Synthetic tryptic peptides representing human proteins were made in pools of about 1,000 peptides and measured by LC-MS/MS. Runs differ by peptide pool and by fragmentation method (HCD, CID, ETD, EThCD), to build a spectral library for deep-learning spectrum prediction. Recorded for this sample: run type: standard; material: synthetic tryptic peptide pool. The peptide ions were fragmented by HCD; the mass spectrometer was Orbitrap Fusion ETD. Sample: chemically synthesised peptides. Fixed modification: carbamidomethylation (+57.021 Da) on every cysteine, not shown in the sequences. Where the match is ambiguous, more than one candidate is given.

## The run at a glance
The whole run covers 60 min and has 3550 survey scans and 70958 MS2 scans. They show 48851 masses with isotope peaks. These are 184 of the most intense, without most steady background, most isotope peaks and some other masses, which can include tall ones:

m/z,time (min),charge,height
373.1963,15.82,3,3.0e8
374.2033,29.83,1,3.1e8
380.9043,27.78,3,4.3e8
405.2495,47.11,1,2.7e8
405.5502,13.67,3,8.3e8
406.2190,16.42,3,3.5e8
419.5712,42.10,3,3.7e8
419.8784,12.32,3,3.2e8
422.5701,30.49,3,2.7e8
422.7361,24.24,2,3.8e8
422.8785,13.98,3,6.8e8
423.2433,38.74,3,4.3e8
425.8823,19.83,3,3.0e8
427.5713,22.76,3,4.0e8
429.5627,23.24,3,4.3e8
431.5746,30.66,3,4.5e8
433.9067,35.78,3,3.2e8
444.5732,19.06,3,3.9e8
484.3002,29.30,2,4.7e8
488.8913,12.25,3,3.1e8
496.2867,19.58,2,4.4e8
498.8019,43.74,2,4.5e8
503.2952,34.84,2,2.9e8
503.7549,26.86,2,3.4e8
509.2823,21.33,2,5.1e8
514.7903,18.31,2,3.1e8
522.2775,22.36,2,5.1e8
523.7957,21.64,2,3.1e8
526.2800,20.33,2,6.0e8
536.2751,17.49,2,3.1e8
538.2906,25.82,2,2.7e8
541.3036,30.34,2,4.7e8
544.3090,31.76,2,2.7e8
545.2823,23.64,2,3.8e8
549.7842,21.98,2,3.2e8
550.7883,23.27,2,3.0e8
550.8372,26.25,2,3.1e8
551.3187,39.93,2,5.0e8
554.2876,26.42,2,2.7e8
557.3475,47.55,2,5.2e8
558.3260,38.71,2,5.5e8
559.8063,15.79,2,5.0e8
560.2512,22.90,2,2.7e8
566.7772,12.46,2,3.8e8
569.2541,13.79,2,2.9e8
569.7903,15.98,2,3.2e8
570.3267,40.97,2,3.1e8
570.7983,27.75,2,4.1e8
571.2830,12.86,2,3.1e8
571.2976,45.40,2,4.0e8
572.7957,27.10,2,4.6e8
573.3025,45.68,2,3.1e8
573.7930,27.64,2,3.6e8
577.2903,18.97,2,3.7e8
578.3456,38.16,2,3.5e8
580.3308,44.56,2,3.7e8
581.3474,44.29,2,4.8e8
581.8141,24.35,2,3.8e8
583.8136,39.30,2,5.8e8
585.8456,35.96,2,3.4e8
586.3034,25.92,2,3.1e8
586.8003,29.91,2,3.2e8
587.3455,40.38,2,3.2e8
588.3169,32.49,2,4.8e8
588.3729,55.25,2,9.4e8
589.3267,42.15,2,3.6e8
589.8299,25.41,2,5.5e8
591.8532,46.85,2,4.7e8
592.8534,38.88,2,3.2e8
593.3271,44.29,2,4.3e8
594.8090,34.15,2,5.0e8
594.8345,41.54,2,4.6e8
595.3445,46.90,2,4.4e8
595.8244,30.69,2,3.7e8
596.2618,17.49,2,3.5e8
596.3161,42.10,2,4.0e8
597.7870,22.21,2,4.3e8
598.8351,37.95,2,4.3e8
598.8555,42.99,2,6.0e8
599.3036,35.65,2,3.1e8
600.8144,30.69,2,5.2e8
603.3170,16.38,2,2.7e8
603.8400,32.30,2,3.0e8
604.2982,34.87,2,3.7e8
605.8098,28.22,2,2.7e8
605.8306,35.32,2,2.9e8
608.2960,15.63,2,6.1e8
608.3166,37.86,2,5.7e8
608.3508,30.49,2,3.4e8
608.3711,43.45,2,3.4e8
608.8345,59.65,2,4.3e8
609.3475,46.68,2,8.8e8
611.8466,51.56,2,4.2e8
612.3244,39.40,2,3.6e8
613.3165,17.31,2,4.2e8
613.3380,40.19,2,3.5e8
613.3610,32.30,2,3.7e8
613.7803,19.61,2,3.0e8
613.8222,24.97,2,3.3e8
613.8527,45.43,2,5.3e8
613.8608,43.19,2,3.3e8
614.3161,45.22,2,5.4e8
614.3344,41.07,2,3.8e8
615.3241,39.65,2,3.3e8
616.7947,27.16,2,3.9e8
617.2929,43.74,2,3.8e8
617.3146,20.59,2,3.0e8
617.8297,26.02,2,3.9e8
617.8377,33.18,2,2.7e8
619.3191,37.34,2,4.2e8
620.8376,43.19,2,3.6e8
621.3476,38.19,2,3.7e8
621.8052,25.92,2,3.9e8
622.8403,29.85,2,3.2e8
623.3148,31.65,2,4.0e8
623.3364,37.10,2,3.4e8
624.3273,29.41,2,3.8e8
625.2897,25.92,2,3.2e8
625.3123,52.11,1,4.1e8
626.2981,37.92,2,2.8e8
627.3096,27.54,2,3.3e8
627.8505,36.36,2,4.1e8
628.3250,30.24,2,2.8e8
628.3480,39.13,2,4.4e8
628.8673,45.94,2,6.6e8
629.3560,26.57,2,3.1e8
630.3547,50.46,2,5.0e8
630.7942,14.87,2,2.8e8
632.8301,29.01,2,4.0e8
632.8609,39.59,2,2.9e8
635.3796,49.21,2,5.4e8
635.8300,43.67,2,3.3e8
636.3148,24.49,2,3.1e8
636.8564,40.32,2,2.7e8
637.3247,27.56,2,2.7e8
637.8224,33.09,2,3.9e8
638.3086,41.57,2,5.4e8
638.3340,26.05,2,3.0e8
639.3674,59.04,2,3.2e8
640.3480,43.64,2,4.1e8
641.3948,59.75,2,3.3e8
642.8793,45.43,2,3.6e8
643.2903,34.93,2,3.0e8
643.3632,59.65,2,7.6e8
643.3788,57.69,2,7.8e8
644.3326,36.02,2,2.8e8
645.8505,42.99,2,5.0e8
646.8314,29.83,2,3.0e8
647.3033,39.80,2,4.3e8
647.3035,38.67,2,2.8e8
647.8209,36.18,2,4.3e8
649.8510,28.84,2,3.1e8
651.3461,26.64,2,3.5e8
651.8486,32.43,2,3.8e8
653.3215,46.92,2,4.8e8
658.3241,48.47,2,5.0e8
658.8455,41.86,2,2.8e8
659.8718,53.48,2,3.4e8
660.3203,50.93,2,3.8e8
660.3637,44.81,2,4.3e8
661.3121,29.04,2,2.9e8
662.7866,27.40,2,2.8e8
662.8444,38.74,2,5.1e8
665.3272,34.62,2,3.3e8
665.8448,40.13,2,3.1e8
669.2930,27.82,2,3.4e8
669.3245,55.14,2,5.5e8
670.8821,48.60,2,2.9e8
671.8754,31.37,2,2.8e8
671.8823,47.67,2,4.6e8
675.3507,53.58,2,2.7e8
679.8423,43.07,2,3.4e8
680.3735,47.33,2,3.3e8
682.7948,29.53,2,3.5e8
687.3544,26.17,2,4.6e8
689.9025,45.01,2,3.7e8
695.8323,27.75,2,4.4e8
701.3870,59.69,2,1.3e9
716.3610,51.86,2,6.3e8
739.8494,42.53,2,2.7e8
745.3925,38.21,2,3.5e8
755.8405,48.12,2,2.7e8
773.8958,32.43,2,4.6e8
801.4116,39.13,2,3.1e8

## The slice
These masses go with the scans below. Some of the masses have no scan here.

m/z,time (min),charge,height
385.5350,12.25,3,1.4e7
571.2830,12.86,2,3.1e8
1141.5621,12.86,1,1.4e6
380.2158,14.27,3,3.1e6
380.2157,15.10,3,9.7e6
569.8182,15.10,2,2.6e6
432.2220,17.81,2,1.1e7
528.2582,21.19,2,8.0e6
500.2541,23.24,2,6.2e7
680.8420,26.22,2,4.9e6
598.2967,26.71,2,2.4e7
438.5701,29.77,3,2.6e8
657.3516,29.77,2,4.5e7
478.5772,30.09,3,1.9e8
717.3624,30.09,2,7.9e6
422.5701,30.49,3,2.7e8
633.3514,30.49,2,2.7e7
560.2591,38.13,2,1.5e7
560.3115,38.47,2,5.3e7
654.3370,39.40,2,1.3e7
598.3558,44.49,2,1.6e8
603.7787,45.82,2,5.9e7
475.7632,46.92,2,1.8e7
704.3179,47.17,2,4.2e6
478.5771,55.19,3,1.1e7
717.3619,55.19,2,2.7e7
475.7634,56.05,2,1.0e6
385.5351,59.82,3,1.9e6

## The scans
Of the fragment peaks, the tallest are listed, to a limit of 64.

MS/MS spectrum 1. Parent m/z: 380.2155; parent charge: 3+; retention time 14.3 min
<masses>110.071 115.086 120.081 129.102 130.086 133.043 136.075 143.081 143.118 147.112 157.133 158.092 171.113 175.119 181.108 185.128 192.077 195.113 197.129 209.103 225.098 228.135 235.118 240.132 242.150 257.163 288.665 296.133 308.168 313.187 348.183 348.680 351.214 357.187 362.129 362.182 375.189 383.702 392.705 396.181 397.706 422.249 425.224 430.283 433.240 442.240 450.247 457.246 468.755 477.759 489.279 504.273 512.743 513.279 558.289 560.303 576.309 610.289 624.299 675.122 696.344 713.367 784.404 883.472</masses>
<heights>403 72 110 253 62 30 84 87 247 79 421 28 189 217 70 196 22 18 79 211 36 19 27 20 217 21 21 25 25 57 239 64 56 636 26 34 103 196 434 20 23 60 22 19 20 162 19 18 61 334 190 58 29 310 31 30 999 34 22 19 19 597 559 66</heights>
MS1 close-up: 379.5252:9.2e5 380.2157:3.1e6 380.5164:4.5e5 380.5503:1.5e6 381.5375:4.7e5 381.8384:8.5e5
Fragment assignments: 175.119 -> y1 +R, 489.279 -> y4 +SQV, 576.309 -> y5 +S, 713.367 -> y6 +H, 357.187 -> y6^2, 784.404 -> y7 +A, 392.705 -> y7^2, 883.472 -> y8 +V, 442.240 -> y8^2, 477.759 -> y9^2 +A, 185.128 -> b2 +AI, 158.092 -> y1-17, 257.163 -> y2-17, 696.344 -> y6-17, 348.183 -> y6-18^2, 383.702 -> y7-18^2, 468.755 -> y9-18^2, 157.133 -> a2, 143.118 -> int. AV-28, 171.113 -> int. AV, 181.108 -> int. AH-28, 209.103 -> int. AH, 225.098 -> int. HS, 228.135 -> int. QV, 242.150 -> int. AVA, 296.133 -> int. AHS, 308.168 -> int. VAH, 110.071 -> H immonium, 348.680 -> y6-18^2 isotope
Candidate: AIAVAHSSQVR 0.99

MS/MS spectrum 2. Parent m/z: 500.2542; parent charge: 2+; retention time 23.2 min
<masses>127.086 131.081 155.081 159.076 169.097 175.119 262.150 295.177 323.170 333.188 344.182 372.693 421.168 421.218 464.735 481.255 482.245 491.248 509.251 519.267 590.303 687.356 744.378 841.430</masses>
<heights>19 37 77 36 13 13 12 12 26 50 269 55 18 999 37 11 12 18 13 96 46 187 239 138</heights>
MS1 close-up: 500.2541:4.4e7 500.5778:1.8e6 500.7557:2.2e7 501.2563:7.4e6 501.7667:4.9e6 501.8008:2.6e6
Fragment assignments: 175.119 -> y1 +R, 262.150 -> y2 +S, 333.188 -> y3 +A, 519.267 -> y4 +W, 590.303 -> y5 +A, 687.356 -> y6 +P, 344.182 -> y6^2, 744.378 -> y7 +G, 372.693 -> y7^2, 841.430 -> y8 +P, 421.218 -> y8^2, 464.735 -> y9^2 +S, 159.076 -> b2 +AS, 131.081 -> a2, 491.248 -> parent-18^2, 127.086 -> int. PG-28, 155.081 -> int. PG, 169.097 -> int. PA, 323.170 -> int. PGPA, 509.251 -> int. PGPAW
Candidate: ASPGPAWASR 0.99

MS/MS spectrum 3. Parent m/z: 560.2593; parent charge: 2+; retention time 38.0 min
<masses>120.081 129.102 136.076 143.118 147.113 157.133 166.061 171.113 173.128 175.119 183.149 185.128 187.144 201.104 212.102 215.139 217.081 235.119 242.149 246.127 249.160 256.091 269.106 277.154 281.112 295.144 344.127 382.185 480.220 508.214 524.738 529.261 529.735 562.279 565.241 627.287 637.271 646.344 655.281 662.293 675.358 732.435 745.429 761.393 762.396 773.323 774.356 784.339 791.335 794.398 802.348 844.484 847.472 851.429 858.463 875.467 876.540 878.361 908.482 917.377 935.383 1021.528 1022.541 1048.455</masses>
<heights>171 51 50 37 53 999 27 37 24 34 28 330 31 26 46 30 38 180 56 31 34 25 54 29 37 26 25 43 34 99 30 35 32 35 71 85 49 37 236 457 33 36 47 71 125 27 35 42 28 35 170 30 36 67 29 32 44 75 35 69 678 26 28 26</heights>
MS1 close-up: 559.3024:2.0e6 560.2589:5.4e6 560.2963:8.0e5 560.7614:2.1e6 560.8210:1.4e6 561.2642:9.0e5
Fragment assignments: 281.112 -> y2 +FD, 565.241 -> y4 +HF, 662.293 -> y5 +P, 791.335 -> y6 +E, 878.361 -> y7 +S, 935.383 -> y8 +G, 524.738 -> y9^2 +L, 185.128 -> b2 +AL, 242.149 -> b3 +G, 773.323 -> y6-18, 917.377 -> y8-18, 157.133 -> a2, 143.118 -> int. LG-28, 171.113 -> int. LG, 217.081 -> int. SE, 235.119 -> int. PH, 295.144 -> int. FF, 382.185 -> int. PHF, 529.261 -> int. PHFF, 120.081 -> F immonium
Candidate: ALGSEPHFFD 0.99

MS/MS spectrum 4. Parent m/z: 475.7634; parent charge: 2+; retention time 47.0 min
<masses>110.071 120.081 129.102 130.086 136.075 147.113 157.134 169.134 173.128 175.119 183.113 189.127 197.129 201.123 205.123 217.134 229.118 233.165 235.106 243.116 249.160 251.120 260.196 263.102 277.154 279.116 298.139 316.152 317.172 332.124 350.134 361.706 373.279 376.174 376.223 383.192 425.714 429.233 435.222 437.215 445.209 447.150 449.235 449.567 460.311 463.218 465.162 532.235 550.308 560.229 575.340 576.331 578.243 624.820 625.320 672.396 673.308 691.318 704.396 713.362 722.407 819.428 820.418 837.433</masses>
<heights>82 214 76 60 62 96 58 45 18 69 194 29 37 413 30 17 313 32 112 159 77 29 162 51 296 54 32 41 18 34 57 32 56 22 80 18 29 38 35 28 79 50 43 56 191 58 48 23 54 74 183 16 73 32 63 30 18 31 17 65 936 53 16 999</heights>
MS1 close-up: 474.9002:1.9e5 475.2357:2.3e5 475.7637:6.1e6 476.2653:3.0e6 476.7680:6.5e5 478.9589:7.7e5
Fragment assignments: 147.113 -> y1 +K, 260.196 -> y2 +L, 373.279 -> y3 +L, 460.311 -> y4 +S, 575.340 -> y5 +D, 722.407 -> y6 +F, 361.706 -> y6^2, 837.433 -> y7 +D, 229.118 -> b2 +LD, 578.243 -> b5 +FDS, 129.102 -> y1-18, 130.086 -> y1-17, 704.396 -> y6-18, 819.428 -> y7-18, 560.229 -> b5-18, 201.123 -> a2, 235.106 -> int. DF-28, 263.102 -> int. DF, 298.139 -> int. DSL-18, 316.152 -> int. DSL, 332.124 -> int. FDS-18, 350.134 -> int. FDS, 429.233 -> int. DSLL, 463.218 -> int. FDSL, 465.162 -> int. DFDS, 120.081 -> F immonium, 820.418 -> y7-18 isotope
Candidate: LDFDSLLK 0.99

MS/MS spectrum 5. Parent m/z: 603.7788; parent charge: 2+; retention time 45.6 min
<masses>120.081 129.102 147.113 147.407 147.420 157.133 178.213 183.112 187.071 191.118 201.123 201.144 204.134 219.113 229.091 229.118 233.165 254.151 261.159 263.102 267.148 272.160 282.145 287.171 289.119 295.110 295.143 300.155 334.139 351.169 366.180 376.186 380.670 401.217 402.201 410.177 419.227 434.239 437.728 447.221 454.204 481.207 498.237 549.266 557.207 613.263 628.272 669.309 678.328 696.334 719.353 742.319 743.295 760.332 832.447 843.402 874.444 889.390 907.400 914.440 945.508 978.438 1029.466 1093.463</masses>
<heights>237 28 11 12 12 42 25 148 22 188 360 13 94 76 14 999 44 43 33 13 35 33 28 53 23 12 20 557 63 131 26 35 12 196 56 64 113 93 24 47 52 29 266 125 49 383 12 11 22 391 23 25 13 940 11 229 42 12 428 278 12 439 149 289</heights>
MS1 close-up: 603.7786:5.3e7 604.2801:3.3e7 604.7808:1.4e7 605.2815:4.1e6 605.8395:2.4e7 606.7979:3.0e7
Fragment assignments: 147.113 -> y1 +K, 204.134 -> y2 +G, 351.169 -> y3 +M[Oxidation], 498.237 -> y4 +F, 613.263 -> y5 +D, 760.332 -> y6 +F, 380.670 -> y6^2, 907.400 -> y7 +F, 454.204 -> y7^2, 978.438 -> y8 +A, 1093.463 -> y9 +D, 229.118 -> b2 +LD, 300.155 -> b3 +A, 447.221 -> b4 +F, 129.102 -> y1-18, 287.171 -> y3-64, 334.139 -> y3-17, 434.239 -> y4-64, 481.207 -> y4-17, 549.266 -> y5-64, 696.334 -> y6-64, 742.319 -> y6-18, 843.402 -> y7-64, 889.390 -> y7-18, 914.440 -> y8-64, 1029.466 -> y9-64, 282.145 -> b3-18, 201.123 -> a2, 272.160 -> a3, 419.227 -> a4, 187.071 -> int. DA, 191.118 -> int. AF-28, 219.113 -> int. AF, 263.102 -> int. FD, 267.148 -> int. FF-28, 295.110 -> int. FM[Oxidation], 295.143 -> int. FF, 366.180 -> int. AFF, 410.177 -> int. FFD, 557.207 -> int. FDFM[Oxidation], 120.081 -> F immonium
Candidate: LDAFFDFM[Oxidation]GK 0.99

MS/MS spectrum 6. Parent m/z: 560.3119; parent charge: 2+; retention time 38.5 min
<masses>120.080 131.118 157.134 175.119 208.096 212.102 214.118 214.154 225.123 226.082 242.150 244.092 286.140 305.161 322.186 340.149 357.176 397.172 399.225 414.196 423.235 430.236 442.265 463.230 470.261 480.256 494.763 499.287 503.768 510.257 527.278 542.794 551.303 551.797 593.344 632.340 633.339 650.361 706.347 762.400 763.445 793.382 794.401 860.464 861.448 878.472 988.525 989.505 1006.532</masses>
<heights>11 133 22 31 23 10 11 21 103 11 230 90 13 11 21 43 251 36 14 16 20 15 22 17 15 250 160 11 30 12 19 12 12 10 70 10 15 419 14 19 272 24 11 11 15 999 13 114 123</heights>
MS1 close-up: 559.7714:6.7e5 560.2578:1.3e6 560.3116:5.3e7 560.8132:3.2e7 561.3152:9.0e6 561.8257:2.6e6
Fragment assignments: 175.119 -> y1 +R, 322.186 -> y2 +F, 423.235 -> y3 +T, 480.256 -> y4 +G, 593.344 -> y5 +I, 650.361 -> y6 +G, 763.445 -> y7 +L, 878.472 -> y8 +D, 1006.532 -> y9 +Q, 503.768 -> y9^2, 242.150 -> b2 +IQ, 357.176 -> b3 +D, 470.261 -> b4 +L, 527.278 -> b5 +G, 305.161 -> y2-17, 463.230 -> y4-17, 633.339 -> y6-17, 860.464 -> y8-18, 861.448 -> y8-17, 988.525 -> y9-18, 989.505 -> y9-17, 494.763 -> y9-18^2, 225.123 -> b2-17, 340.149 -> b3-17, 510.257 -> b5-17, 214.154 -> a2, 442.265 -> a4, 499.287 -> a5, 551.303 -> parent-18^2, 551.797 -> parent-17^2, 244.092 -> int. QD, 286.140 -> int. DLG, 399.225 -> int. DLGI, 414.196 -> int. QDLG, 120.080 -> F immonium
Candidate: IQDLGIGTFR 0.99

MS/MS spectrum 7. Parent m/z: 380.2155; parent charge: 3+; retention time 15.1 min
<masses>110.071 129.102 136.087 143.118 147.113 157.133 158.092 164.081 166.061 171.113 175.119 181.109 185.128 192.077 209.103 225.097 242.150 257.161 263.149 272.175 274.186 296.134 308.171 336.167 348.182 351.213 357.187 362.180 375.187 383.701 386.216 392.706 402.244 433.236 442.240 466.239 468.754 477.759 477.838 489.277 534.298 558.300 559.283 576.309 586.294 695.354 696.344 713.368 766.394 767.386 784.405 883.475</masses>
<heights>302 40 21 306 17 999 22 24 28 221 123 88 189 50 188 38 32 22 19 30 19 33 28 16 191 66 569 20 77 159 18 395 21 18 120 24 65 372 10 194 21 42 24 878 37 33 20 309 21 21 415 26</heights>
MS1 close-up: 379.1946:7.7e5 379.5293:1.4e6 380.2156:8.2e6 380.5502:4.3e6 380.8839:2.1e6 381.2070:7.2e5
Same precursor as scan 1. Recurring here: that scan's y5, y6, y6^2, y7, y7^2, y8, y8^2 and y9^2.
Fragment assignments: 175.119 -> y1 +R, 274.186 -> y2 +V, 402.244 -> y3 +Q, 489.277 -> y4 +S, 576.309 -> y5 +S, 713.368 -> y6 +H, 357.187 -> y6^2, 784.405 -> y7 +A, 392.706 -> y7^2, 883.475 -> y8 +V, 442.240 -> y8^2, 477.759 -> y9^2 +A, 534.298 -> y10^2 +I, 185.128 -> b2 +AI, 158.092 -> y1-17, 257.161 -> y2-17, 558.300 -> y5-18, 559.283 -> y5-17, 695.354 -> y6-18, 696.344 -> y6-17, 348.182 -> y6-18^2, 766.394 -> y7-18, 767.386 -> y7-17, 383.701 -> y7-18^2, 468.754 -> y9-18^2, 157.133 -> a2, 143.118 -> int. AV-28, 171.113 -> int. AV, 181.109 -> int. AH-28, 209.103 -> int. AH, 225.097 -> int. HS, 242.150 -> int. AVA, 296.134 -> int. AHS, 308.171 -> int. VAH, 110.071 -> H immonium
Candidate: AIAVAHSSQVR 0.99

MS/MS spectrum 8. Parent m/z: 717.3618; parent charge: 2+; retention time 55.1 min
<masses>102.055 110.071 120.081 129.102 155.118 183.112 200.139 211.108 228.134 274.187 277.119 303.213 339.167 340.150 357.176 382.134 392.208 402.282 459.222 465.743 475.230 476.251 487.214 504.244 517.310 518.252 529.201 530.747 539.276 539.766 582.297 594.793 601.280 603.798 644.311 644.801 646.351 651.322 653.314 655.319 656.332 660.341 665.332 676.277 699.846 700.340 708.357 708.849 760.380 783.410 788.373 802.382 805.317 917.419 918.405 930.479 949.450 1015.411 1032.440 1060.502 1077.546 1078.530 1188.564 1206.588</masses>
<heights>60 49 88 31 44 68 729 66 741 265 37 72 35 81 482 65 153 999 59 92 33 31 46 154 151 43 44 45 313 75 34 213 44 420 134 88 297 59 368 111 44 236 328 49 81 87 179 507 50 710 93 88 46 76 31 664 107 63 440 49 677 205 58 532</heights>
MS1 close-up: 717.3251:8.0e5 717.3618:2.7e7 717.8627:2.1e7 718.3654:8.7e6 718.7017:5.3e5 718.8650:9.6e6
Fragment assignments: 303.213 -> y2 +RK, 402.282 -> y3 +V, 517.310 -> y4 +D, 646.351 -> y5 +E, 783.410 -> y6 +H, 392.208 -> y6^2, 930.479 -> y7 +F, 465.743 -> y7^2, 1077.546 -> y8 +F, 539.276 -> y8^2, 1206.588 -> y9 +E, 603.798 -> y9^2, 660.341 -> y10^2 +L, 228.134 -> b2 +NL, 357.176 -> b3 +E, 504.244 -> b4 +F, 788.373 -> b6 +FH, 917.419 -> b7 +E, 1032.440 -> b8 +D, 644.311 -> b10^2 +VR, 129.102 -> y1-18, 594.793 -> y9-18^2, 211.108 -> b2-17, 339.167 -> b3-18, 340.150 -> b3-17, 487.214 -> b4-17, 1015.411 -> b8-17, 200.139 -> a2, 476.251 -> a4, 760.380 -> a6, 708.357 -> parent-18^2, 708.849 -> parent-17^2, 277.119 -> int. EF, 382.134 -> int. HED, 529.201 -> int. FHED, 102.055 -> E immonium, 110.071 -> H immonium, 120.081 -> F immonium
Candidate: NLEFFHEDVRK 0.99

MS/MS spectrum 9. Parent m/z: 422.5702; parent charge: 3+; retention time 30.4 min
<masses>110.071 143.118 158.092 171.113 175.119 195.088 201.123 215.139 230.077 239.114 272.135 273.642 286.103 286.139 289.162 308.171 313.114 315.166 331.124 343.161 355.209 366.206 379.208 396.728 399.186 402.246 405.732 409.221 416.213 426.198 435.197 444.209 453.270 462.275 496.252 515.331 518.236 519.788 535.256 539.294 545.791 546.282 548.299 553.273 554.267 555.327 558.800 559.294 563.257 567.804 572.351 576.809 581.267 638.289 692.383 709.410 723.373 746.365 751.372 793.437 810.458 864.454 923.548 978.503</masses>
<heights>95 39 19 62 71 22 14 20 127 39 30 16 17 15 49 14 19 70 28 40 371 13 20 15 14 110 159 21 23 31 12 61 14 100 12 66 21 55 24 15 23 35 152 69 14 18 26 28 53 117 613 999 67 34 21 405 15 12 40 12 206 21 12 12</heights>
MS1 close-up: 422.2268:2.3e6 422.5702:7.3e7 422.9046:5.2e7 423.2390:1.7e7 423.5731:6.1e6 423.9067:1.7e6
Fragment assignments: 175.119 -> y1 +R, 289.162 -> y2 +N, 402.246 -> y3 +I, 515.331 -> y4 +I, 572.351 -> y5 +G, 709.410 -> y6 +H, 355.209 -> y6^2, 810.458 -> y7 +T, 405.732 -> y7^2, 923.548 -> y8 +L, 462.275 -> y8^2, 519.788 -> y9^2 +D, 548.299 -> y10^2 +G, 576.809 -> y11^2 +G, 171.113 -> b2 +IG, 343.161 -> b4 +GD, 751.372 -> b8, 864.454 -> b9 +I, 158.092 -> y1-17, 272.135 -> y2-17, 555.327 -> y5-17, 692.383 -> y6-17, 793.437 -> y7-17, 396.728 -> y7-18^2, 453.270 -> y8-18^2, 567.804 -> y11-18^2, 143.118 -> a2, 315.166 -> a4, 723.373 -> a8, 195.088 -> int. HG, 215.139 -> int. LT, 230.077 -> int. GGD, 239.114 -> int. TH, 286.139 -> int. GDL, 308.171 -> int. HGI, 409.221 -> int. LTHG, 110.071 -> H immonium
Candidate: IGGDLTHGIINR 0.99

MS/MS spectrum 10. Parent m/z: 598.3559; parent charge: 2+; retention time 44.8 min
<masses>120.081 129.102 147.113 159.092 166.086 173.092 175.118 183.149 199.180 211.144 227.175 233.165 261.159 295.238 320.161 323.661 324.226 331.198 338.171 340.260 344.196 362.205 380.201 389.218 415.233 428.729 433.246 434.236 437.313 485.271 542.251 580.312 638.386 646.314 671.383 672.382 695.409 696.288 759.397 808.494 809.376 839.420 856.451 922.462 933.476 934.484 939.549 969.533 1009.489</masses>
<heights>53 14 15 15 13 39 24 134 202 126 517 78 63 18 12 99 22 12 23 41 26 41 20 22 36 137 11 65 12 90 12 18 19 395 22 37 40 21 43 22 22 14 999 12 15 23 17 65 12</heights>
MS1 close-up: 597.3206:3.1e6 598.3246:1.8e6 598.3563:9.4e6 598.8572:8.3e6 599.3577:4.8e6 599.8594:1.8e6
Fragment assignments: 175.118 -> y1 +R, 434.236 -> y4 +STA, 646.314 -> y6 +PD, 323.661 -> y6^2, 759.397 -> y7 +L, 380.201 -> y7^2, 856.451 -> y8 +P, 428.729 -> y8^2, 969.533 -> y9 +I, 485.271 -> y9^2, 227.175 -> b2 +LL, 340.260 -> b3 +I, 437.313 -> b4 +P, 839.420 -> y8-17, 199.180 -> a2, 173.092 -> int. TA, 183.149 -> int. IP-28, 211.144 -> int. IP, 324.226 -> int. LIP
Candidate: LLIPLPDSTAR 0.99

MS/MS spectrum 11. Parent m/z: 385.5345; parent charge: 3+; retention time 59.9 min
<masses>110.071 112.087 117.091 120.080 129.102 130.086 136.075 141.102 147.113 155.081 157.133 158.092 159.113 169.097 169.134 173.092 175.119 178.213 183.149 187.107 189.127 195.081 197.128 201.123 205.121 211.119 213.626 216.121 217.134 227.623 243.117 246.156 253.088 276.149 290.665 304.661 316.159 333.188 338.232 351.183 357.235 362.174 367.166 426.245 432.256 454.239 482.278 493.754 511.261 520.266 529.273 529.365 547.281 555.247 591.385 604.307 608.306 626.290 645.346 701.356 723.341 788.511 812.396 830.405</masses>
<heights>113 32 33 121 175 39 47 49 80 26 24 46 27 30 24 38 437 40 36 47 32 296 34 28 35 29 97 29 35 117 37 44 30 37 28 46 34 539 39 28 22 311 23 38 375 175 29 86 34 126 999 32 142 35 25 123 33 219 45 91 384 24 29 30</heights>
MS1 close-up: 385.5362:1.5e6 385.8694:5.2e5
Fragment assignments: 175.119 -> y1 +R, 246.156 -> y2 +A, 333.188 -> y3 +S, 432.256 -> y4 +V, 547.281 -> y5 +D, 604.307 -> y6 +G, 701.356 -> y7 +P, 351.183 -> y7^2, 830.405 -> y8 +E, 493.754 -> y9^2 +R, 529.273 -> y10^2 +A, 169.097 -> b2 +PA, 454.239 -> b4 +RE, 227.623 -> b4^2, 276.149 -> b5^2 +P, 304.661 -> b6^2 +G, 723.341 -> b7 +D, 362.174 -> b7^2, 158.092 -> y1-17, 316.159 -> y3-17, 812.396 -> y8-18, 520.266 -> y10-18^2, 141.102 -> a2, 426.245 -> a4, 155.081 -> int. PG, 159.113 -> int. VS-28, 187.107 -> int. VS, 112.087 -> R-17 immonium
Candidate: PAREPGDVSAR 0.99

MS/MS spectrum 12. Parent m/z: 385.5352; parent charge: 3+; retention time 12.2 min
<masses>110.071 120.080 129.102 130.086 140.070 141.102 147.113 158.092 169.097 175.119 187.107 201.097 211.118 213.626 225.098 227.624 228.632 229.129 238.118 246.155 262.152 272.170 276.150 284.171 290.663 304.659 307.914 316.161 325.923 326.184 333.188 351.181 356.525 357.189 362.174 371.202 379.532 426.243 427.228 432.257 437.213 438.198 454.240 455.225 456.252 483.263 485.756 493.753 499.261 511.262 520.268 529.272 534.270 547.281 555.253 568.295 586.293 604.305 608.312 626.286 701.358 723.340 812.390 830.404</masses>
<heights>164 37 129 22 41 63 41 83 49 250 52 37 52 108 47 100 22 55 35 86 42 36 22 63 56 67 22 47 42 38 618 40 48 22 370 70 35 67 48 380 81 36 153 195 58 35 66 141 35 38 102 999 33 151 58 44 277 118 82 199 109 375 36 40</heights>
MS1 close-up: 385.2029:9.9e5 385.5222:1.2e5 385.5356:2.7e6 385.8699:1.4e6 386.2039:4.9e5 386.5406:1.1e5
The same precursor as scan 11, but 48 min earlier. Recurring here: that scan's y4, y5, y6, y7, y7^2, y8, y9^2 and y10^2.
Fragment assignments: 175.119 -> y1 +R, 246.155 -> y2 +A, 333.188 -> y3 +S, 432.257 -> y4 +V, 547.281 -> y5 +D, 604.305 -> y6 +G, 701.358 -> y7 +P, 351.181 -> y7^2, 830.404 -> y8 +E, 493.753 -> y9^2 +R, 529.272 -> y10^2 +A, 169.097 -> b2 +PA, 454.240 -> b4 +RE, 227.624 -> b4^2, 276.150 -> b5^2 +P, 608.312 -> b6 +G, 304.659 -> b6^2, 723.340 -> b7 +D, 362.174 -> b7^2, 455.225 -> b9^2 +VS, 158.092 -> y1-17, 229.129 -> y2-17, 316.161 -> y3-17, 586.293 -> y6-18, 812.390 -> y8-18, 520.268 -> y10-18^2, 437.213 -> b4-17, 534.270 -> b5-17, 141.102 -> a2, 426.243 -> a4, 379.532 -> parent-18^3, 187.107 -> int. VS, 357.189 -> int. ARE
Candidate: PAREPGDVSAR 0.99

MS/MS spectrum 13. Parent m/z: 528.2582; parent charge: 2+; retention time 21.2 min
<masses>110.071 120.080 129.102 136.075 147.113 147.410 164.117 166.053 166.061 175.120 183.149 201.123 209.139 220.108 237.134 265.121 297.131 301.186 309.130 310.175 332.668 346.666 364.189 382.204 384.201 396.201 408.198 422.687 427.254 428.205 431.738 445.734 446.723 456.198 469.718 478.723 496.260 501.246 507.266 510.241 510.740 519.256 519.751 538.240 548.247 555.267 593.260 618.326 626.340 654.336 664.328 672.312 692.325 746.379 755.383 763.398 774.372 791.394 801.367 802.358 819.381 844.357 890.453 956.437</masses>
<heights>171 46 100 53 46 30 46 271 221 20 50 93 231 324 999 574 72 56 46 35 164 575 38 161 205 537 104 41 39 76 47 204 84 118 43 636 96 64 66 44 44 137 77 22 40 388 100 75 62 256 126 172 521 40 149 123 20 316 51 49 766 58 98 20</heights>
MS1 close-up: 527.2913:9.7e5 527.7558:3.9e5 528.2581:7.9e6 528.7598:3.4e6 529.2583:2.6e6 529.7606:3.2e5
Fragment assignments: 166.053 -> y1 +M[Oxidation], 265.121 -> y2 +V, 364.189 -> y3 +V, 501.246 -> y4 +H, 672.312 -> y6 +GN, 819.381 -> y7 +F, 956.437 -> y8 +H, 478.723 -> y8^2, 237.134 -> b2 +VH, 384.201 -> b3 +F, 555.267 -> b5 +GN, 692.325 -> b6 +H, 346.666 -> b6^2, 791.394 -> b7 +V, 396.201 -> b7^2, 890.453 -> b8 +V, 445.734 -> b8^2, 201.123 -> y2-64, 755.383 -> y7-64, 802.358 -> y7-17, 446.723 -> y8-64^2, 538.240 -> b5-17, 774.372 -> b7-17, 209.139 -> a2, 664.328 -> a6, 763.398 -> a7, 496.260 -> parent-64^2, 519.256 -> parent-18^2, 309.130 -> int. GNH, 408.198 -> int. GNHV, 456.198 -> int. HFGN, 110.071 -> H immonium, 120.080 -> F immonium, 519.751 -> parent-18^2 isotope
Candidate: VHFGNHVVM[Oxidation] 0.99

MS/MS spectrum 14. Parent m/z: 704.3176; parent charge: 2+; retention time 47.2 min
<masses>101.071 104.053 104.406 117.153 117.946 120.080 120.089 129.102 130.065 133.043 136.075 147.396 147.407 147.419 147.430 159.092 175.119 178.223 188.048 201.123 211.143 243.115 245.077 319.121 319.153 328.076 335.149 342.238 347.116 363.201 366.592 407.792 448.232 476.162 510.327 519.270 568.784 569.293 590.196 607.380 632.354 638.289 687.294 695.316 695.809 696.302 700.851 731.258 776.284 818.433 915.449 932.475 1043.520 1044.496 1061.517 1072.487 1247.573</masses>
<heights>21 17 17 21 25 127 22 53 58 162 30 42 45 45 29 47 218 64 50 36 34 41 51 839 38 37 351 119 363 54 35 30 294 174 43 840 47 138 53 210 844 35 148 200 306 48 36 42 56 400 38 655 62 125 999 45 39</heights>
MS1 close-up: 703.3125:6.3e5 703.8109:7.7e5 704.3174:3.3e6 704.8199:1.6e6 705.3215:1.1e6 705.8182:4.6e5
Fragment assignments: 175.119 -> y1 +R, 335.149 -> y2 +C, 448.232 -> y3 +I, 519.270 -> y4 +A, 632.354 -> y5 +L, 818.433 -> y6 +W, 932.475 -> y7 +N, 1061.517 -> y8 +E, 347.116 -> b2 +CW, 476.162 -> b3 +E, 590.196 -> b4 +N, 776.284 -> b5 +W, 915.449 -> y7-17, 1044.496 -> y8-17, 133.043 -> a1, 319.121 -> a2, 695.316 -> parent-18^2, 695.809 -> parent-17^2, 159.092 -> W immonium, 696.302 -> parent-17^2 isotope
Candidate: CWENWLAICR 0.99

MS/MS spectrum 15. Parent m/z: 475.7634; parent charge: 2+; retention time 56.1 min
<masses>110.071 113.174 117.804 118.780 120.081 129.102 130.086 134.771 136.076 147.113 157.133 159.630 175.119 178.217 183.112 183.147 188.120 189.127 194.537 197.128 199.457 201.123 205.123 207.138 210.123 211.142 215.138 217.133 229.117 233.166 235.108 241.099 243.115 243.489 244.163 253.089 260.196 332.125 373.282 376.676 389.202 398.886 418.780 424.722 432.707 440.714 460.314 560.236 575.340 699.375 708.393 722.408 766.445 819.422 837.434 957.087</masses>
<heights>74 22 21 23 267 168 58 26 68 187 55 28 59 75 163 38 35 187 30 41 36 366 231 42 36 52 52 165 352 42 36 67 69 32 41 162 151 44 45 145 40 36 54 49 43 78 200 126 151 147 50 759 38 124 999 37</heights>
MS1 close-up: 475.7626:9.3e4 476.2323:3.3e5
Same precursor as scan 4, but 9 min later. The peaks in common include scan 4's b2, y1, y2, y3, y4, y5, y6 and y7.
Fragment assignments: 147.113 -> y1 +K, 260.196 -> y2 +L, 373.282 -> y3 +L, 460.314 -> y4 +S, 575.340 -> y5 +D, 722.408 -> y6 +F, 837.434 -> y7 +D, 229.117 -> b2 +LD, 129.102 -> y1-18, 130.086 -> y1-17, 819.422 -> y7-18, 560.236 -> b5-18, 201.123 -> a2, 120.081 -> F immonium
Candidate: LDFDSLLK 0.99

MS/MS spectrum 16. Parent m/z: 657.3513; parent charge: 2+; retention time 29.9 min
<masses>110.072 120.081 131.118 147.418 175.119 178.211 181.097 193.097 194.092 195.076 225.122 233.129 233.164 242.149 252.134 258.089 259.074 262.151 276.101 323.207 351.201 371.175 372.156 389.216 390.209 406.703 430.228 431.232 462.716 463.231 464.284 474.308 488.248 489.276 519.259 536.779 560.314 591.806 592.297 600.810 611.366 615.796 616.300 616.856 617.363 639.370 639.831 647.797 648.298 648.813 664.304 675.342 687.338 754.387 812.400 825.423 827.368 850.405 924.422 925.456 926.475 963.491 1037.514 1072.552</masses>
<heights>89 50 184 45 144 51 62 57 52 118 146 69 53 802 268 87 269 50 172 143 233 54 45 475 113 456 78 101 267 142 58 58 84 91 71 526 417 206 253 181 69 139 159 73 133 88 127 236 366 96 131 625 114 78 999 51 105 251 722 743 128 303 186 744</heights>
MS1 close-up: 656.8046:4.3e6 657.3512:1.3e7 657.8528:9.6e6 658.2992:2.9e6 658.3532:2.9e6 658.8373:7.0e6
Fragment assignments: 175.119 -> y1 +R, 262.151 -> y2 +S, 390.209 -> y3 +Q, 489.276 -> y4 +V, 560.314 -> y5 +A, 675.342 -> y6 +D, 812.400 -> y7 +H, 406.703 -> y7^2, 1072.552 -> y9 +FL, 536.779 -> y9^2, 600.810 -> y10^2 +Q, 242.149 -> b2 +LQ, 389.216 -> b3 +F, 754.387 -> b6 +LHD, 825.423 -> b7 +A, 591.806 -> y10-18^2, 592.297 -> y10-17^2, 225.122 -> b2-17, 110.072 -> H immonium, 120.081 -> F immonium
Candidate: LQFLHDAVQSR 0.99

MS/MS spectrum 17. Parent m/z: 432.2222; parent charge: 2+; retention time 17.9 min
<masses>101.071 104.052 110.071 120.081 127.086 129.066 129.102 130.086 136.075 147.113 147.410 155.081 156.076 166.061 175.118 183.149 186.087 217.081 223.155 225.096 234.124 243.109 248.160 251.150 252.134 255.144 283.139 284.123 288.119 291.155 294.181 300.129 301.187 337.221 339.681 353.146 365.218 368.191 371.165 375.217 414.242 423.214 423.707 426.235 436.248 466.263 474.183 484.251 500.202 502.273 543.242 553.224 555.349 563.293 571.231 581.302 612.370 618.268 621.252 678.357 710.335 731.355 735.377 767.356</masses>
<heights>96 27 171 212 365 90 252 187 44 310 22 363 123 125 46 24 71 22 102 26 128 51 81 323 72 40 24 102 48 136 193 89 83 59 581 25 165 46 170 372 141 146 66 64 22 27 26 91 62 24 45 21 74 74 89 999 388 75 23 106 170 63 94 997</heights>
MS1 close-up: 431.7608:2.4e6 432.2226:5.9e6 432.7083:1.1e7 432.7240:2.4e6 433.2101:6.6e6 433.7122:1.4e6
Fragment assignments: 156.076 -> y1 +H, 243.109 -> y2 +S, 300.129 -> y3 +G, 371.165 -> y4 +A, 484.251 -> y5 +L, 581.302 -> y6 +P, 291.155 -> y6^2, 678.357 -> y7 +P, 339.681 -> y7^2, 735.377 -> y8 +G, 368.191 -> y8^2, 129.066 -> b2 +GA, 186.087 -> b3 +G, 283.139 -> b4 +P, 225.096 -> y2-18, 563.293 -> y6-18, 101.071 -> a2, 255.144 -> a4, 423.214 -> parent-18^2, 423.707 -> parent-17^2, 252.134 -> int. GPP, 365.218 -> int. GPPL, 426.235 -> int. PLAGS, 436.248 -> int. PPLAG, 110.071 -> H immonium
Candidate: GAGPPLAGSH 0.99

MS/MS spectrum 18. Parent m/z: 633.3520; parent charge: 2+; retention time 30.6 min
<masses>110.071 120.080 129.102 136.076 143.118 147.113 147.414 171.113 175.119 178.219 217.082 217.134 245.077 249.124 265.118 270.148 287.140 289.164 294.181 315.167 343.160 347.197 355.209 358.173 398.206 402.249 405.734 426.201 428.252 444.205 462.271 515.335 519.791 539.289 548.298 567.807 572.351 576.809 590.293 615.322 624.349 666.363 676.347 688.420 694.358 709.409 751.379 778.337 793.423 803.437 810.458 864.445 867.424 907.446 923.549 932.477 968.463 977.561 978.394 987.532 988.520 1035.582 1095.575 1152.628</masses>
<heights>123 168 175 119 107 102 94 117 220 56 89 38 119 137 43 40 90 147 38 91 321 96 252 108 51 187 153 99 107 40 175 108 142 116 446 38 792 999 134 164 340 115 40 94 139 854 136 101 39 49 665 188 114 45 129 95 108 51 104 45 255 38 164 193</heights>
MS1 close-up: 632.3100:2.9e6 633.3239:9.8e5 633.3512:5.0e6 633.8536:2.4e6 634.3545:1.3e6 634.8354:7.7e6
Same neutral mass as scan 9, at another charge and at about the same time. The peaks in common include scan 9's y6^2, y7, y7^2, y8, y8^2, y9^2, y10^2 and y11^2.
Fragment assignments: 175.119 -> y1 +R, 289.164 -> y2 +N, 402.249 -> y3 +I, 515.335 -> y4 +I, 572.351 -> y5 +G, 709.409 -> y6 +H, 355.209 -> y6^2, 810.458 -> y7 +T, 405.734 -> y7^2, 923.549 -> y8 +L, 462.271 -> y8^2, 519.791 -> y9^2 +D, 1095.575 -> y10 +G, 548.298 -> y10^2, 1152.628 -> y11 +G, 576.809 -> y11^2, 171.113 -> b2 +IG, 343.160 -> b4 +GD, 694.358 -> b7 +LTH, 751.379 -> b8 +G, 864.445 -> b9 +I, 977.561 -> b10 +I, 793.423 -> y7-17, 567.807 -> y11-18^2, 539.289 -> b6-18, 676.347 -> b7-18, 143.118 -> a2, 315.167 -> a4, 666.363 -> a7, 624.349 -> parent-18^2, 110.071 -> H immonium
Candidate: IGGDLTHGIINR 0.99

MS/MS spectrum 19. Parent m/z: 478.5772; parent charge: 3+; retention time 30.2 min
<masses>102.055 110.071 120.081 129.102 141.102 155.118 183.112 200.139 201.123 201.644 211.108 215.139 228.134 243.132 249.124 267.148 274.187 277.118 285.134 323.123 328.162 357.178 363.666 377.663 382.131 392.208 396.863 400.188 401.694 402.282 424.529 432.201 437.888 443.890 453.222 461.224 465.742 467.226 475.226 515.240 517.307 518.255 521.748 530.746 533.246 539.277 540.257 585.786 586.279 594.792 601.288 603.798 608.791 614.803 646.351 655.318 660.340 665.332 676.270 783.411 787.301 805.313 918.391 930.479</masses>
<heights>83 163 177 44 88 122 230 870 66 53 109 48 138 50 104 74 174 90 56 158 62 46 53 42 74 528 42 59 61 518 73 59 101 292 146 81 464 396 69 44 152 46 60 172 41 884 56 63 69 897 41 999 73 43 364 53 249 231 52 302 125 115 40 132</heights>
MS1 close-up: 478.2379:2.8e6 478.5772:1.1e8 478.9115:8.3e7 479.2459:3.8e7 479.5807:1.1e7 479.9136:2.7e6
Same neutral mass as scan 8, at another charge, but 25 min earlier. Shared peaks include that scan's y5, y6, y6^2, y7, y7^2, y8^2, y9^2 and y10^2.
Fragment assignments: 402.282 -> y3 +VRK, 201.644 -> y3^2, 517.307 -> y4 +D, 646.351 -> y5 +E, 783.411 -> y6 +H, 392.208 -> y6^2, 930.479 -> y7 +F, 465.742 -> y7^2, 539.277 -> y8^2 +F, 603.798 -> y9^2 +E, 660.340 -> y10^2 +L, 228.134 -> b2 +NL, 357.178 -> b3 +E, 129.102 -> y1-18, 594.792 -> y9-18^2, 211.108 -> b2-17, 200.139 -> a2, 215.139 -> int. LE-28, 243.132 -> int. LE, 249.124 -> int. EF-28, 277.118 -> int. EF, 285.134 -> int. FH, 382.131 -> int. HED, 432.201 -> int. FFH, 102.055 -> E immonium, 110.071 -> H immonium, 120.081 -> F immonium
Candidate: NLEFFHEDVRK 0.99

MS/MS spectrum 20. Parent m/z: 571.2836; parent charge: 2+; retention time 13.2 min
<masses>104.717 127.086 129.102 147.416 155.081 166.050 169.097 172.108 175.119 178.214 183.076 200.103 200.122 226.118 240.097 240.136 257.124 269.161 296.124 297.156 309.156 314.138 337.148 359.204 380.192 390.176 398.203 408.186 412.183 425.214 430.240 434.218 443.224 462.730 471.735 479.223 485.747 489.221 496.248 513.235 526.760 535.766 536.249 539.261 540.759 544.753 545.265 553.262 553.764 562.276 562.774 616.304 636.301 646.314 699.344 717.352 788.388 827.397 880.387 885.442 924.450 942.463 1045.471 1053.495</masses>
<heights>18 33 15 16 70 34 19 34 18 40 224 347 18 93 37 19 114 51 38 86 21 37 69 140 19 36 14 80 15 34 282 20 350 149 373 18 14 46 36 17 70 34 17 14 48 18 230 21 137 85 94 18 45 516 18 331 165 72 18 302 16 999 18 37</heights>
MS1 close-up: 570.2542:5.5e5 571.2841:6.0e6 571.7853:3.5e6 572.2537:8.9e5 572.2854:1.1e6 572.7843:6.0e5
Fragment assignments: 175.119 -> y1 +R, 359.204 -> y3 +PS, 430.240 -> y4 +A, 545.265 -> y5 +D, 646.314 -> y6 +T, 717.352 -> y7 +A, 788.388 -> y8 +A, 885.442 -> y9 +P, 443.224 -> y9^2, 942.463 -> y10 +G, 471.735 -> y10^2, 535.766 -> y11^2 +Q, 200.103 -> b2 +AQ, 257.124 -> b3 +G, 425.214 -> b5 +PA, 496.248 -> b6 +A, 699.344 -> y7-18, 434.218 -> y9-18^2, 924.450 -> y10-18, 462.730 -> y10-18^2, 1053.495 -> y11-17, 526.760 -> y11-18^2, 183.076 -> b2-17, 240.097 -> b3-17, 337.148 -> b4-17, 408.186 -> b5-17, 479.223 -> b6-17, 172.108 -> a2, 562.276 -> parent-18^2, 562.774 -> parent-17^2, 127.086 -> int. GP-28, 155.081 -> int. GP, 169.097 -> int. PA, 226.118 -> int. GPA, 240.136 -> int. PAA, 297.156 -> int. GPAA
Candidate: AQGPAATDAPSR 0.99

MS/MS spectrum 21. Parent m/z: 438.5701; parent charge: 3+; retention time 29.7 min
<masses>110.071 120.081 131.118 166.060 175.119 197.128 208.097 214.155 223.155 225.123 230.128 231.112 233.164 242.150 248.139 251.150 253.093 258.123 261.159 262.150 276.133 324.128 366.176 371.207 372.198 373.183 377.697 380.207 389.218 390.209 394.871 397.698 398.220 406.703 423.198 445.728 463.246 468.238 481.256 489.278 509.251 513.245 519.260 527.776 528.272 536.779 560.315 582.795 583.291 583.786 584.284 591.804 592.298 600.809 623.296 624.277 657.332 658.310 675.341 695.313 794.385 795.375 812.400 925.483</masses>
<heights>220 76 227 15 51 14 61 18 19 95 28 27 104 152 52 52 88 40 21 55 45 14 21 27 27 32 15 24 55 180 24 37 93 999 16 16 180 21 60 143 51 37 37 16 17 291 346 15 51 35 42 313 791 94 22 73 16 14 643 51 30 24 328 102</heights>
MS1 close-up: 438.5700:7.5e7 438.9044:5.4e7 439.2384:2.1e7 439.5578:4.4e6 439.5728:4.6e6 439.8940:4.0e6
The same neutral mass as scan 16, in a different charge state and at about the same time. The peaks in common include scan 16's y3, y4, y5, y6, y7, y7^2, y9^2 and y10^2.
Fragment assignments: 175.119 -> y1 +R, 262.150 -> y2 +S, 390.209 -> y3 +Q, 489.278 -> y4 +V, 560.315 -> y5 +A, 675.341 -> y6 +D, 812.400 -> y7 +H, 406.703 -> y7^2, 925.483 -> y8 +L, 463.246 -> y8^2, 536.779 -> y9^2 +F, 600.809 -> y10^2 +Q, 242.150 -> b2 +LQ, 389.218 -> b3 +F, 377.697 -> b6^2 +LHD, 372.198 -> y3-18, 373.183 -> y3-17, 657.332 -> y6-18, 658.310 -> y6-17, 794.385 -> y7-18, 795.375 -> y7-17, 397.698 -> y7-18^2, 527.776 -> y9-18^2, 528.272 -> y9-17^2, 591.804 -> y10-18^2, 592.298 -> y10-17^2, 225.123 -> b2-17, 371.207 -> b3-18, 214.155 -> a2, 223.155 -> int. LH-28, 233.164 -> int. FL-28, 248.139 -> int. QF-28, 251.150 -> int. LH, 253.093 -> int. HD, 261.159 -> int. FL, 276.133 -> int. QF, 324.128 -> int. HDA, 366.176 -> int. LHD, 398.220 -> int. FLH, 423.198 -> int. HDAV, 513.245 -> int. FLHD, 110.071 -> H immonium, 120.081 -> F immonium
Candidate: LQFLHDAVQSR 0.99

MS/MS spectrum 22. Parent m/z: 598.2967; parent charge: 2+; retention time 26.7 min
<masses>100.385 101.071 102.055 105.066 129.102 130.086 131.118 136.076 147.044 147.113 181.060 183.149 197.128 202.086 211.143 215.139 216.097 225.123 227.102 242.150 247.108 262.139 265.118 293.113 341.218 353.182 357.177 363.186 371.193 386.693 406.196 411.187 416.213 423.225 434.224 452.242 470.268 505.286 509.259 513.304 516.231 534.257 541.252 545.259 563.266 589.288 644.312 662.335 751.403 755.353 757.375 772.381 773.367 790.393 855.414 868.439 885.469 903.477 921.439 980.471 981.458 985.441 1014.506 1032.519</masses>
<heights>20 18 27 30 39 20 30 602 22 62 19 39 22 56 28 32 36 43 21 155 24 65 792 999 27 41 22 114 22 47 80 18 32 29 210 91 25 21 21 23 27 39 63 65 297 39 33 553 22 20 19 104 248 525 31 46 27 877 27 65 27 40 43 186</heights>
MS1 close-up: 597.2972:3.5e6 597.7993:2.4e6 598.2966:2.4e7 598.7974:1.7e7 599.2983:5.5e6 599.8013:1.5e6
Fragment assignments: 147.113 -> y1 +K, 262.139 -> y2 +D, 363.186 -> y3 +T, 434.224 -> y4 +A, 563.266 -> y5 +E, 662.335 -> y6 +V, 790.393 -> y7 +Q, 903.477 -> y8 +I, 452.242 -> y8^2, 1032.519 -> y9 +E, 293.113 -> b2 +YE, 406.196 -> b3 +I, 534.257 -> b4 +Q, 129.102 -> y1-18, 130.086 -> y1-17, 416.213 -> y4-18, 545.259 -> y5-18, 772.381 -> y7-18, 773.367 -> y7-17, 386.693 -> y7-18^2, 885.469 -> y8-18, 1014.506 -> y9-18, 265.118 -> a2, 589.288 -> parent-18^2, 242.150 -> int. IQ, 341.218 -> int. IQV, 353.182 -> int. EIQ-18, 357.177 -> int. QVE, 371.193 -> int. EIQ, 101.071 -> Q immonium, 102.055 -> E immonium, 136.076 -> Y immonium
Candidate: YEIQVEATDK 0.99

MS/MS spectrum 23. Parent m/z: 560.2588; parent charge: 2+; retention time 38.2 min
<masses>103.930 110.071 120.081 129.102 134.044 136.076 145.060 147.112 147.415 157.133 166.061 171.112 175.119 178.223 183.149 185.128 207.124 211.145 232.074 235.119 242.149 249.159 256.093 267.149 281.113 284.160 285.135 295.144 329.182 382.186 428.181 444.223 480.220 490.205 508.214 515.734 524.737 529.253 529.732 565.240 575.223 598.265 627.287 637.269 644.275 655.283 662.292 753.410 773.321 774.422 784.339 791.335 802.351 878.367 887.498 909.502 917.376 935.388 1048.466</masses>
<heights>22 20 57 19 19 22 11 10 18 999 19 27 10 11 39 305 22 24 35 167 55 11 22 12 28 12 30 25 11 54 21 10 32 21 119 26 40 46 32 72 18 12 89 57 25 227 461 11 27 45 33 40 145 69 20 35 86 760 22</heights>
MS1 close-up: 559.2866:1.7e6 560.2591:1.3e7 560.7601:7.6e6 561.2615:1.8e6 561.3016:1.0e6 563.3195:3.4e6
Same precursor as scan 3 and at about the same time. Shared peaks include that scan's b3, y2, y4, y5, y6, y7, y8 and y9^2.
Fragment assignments: 134.044 -> y1 +D, 281.113 -> y2 +F, 428.181 -> y3 +F, 565.240 -> y4 +H, 662.292 -> y5 +P, 791.335 -> y6 +E, 878.367 -> y7 +S, 935.388 -> y8 +G, 1048.466 -> y9 +L, 524.737 -> y9^2, 185.128 -> b2 +AL, 242.149 -> b3 +G, 329.182 -> b4 +S, 773.321 -> y6-18, 917.376 -> y8-18, 515.734 -> y9-18^2, 157.133 -> a2, 145.060 -> int. GS, 171.112 -> int. LG, 207.124 -> int. PH-28, 235.119 -> int. PH, 267.149 -> int. FF-28, 285.135 -> int. HF, 295.144 -> int. FF, 382.186 -> int. PHF, 529.253 -> int. PHFF, 110.071 -> H immonium, 120.081 -> F immonium
Candidate: ALGSEPHFFD 0.99

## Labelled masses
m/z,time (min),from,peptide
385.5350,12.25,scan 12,PAREPGDVSAR
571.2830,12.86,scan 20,AQGPAATDAPSR
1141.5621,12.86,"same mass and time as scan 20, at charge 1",AQGPAATDAPSR
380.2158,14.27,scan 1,AIAVAHSSQVR
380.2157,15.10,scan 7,AIAVAHSSQVR
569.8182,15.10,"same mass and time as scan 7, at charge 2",AIAVAHSSQVR
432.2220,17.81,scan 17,GAGPPLAGSH
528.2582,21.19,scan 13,VHFGNHVVM[Oxidation]
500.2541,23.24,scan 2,ASPGPAWASR
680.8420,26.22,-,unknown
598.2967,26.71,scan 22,YEIQVEATDK
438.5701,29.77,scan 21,LQFLHDAVQSR
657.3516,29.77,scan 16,LQFLHDAVQSR
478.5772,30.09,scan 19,NLEFFHEDVRK
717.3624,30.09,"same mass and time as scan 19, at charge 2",NLEFFHEDVRK
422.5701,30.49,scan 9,IGGDLTHGIINR
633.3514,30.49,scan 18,IGGDLTHGIINR
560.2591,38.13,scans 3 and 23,ALGSEPHFFD
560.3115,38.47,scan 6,IQDLGIGTFR
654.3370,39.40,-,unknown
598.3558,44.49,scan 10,LLIPLPDSTAR
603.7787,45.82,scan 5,LDAFFDFM[Oxidation]GK
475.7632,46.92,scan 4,LDFDSLLK
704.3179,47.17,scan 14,CWENWLAICR
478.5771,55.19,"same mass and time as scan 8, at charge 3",NLEFFHEDVRK
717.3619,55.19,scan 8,NLEFFHEDVRK
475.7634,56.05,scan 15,LDFDSLLK
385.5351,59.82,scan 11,PAREPGDVSAR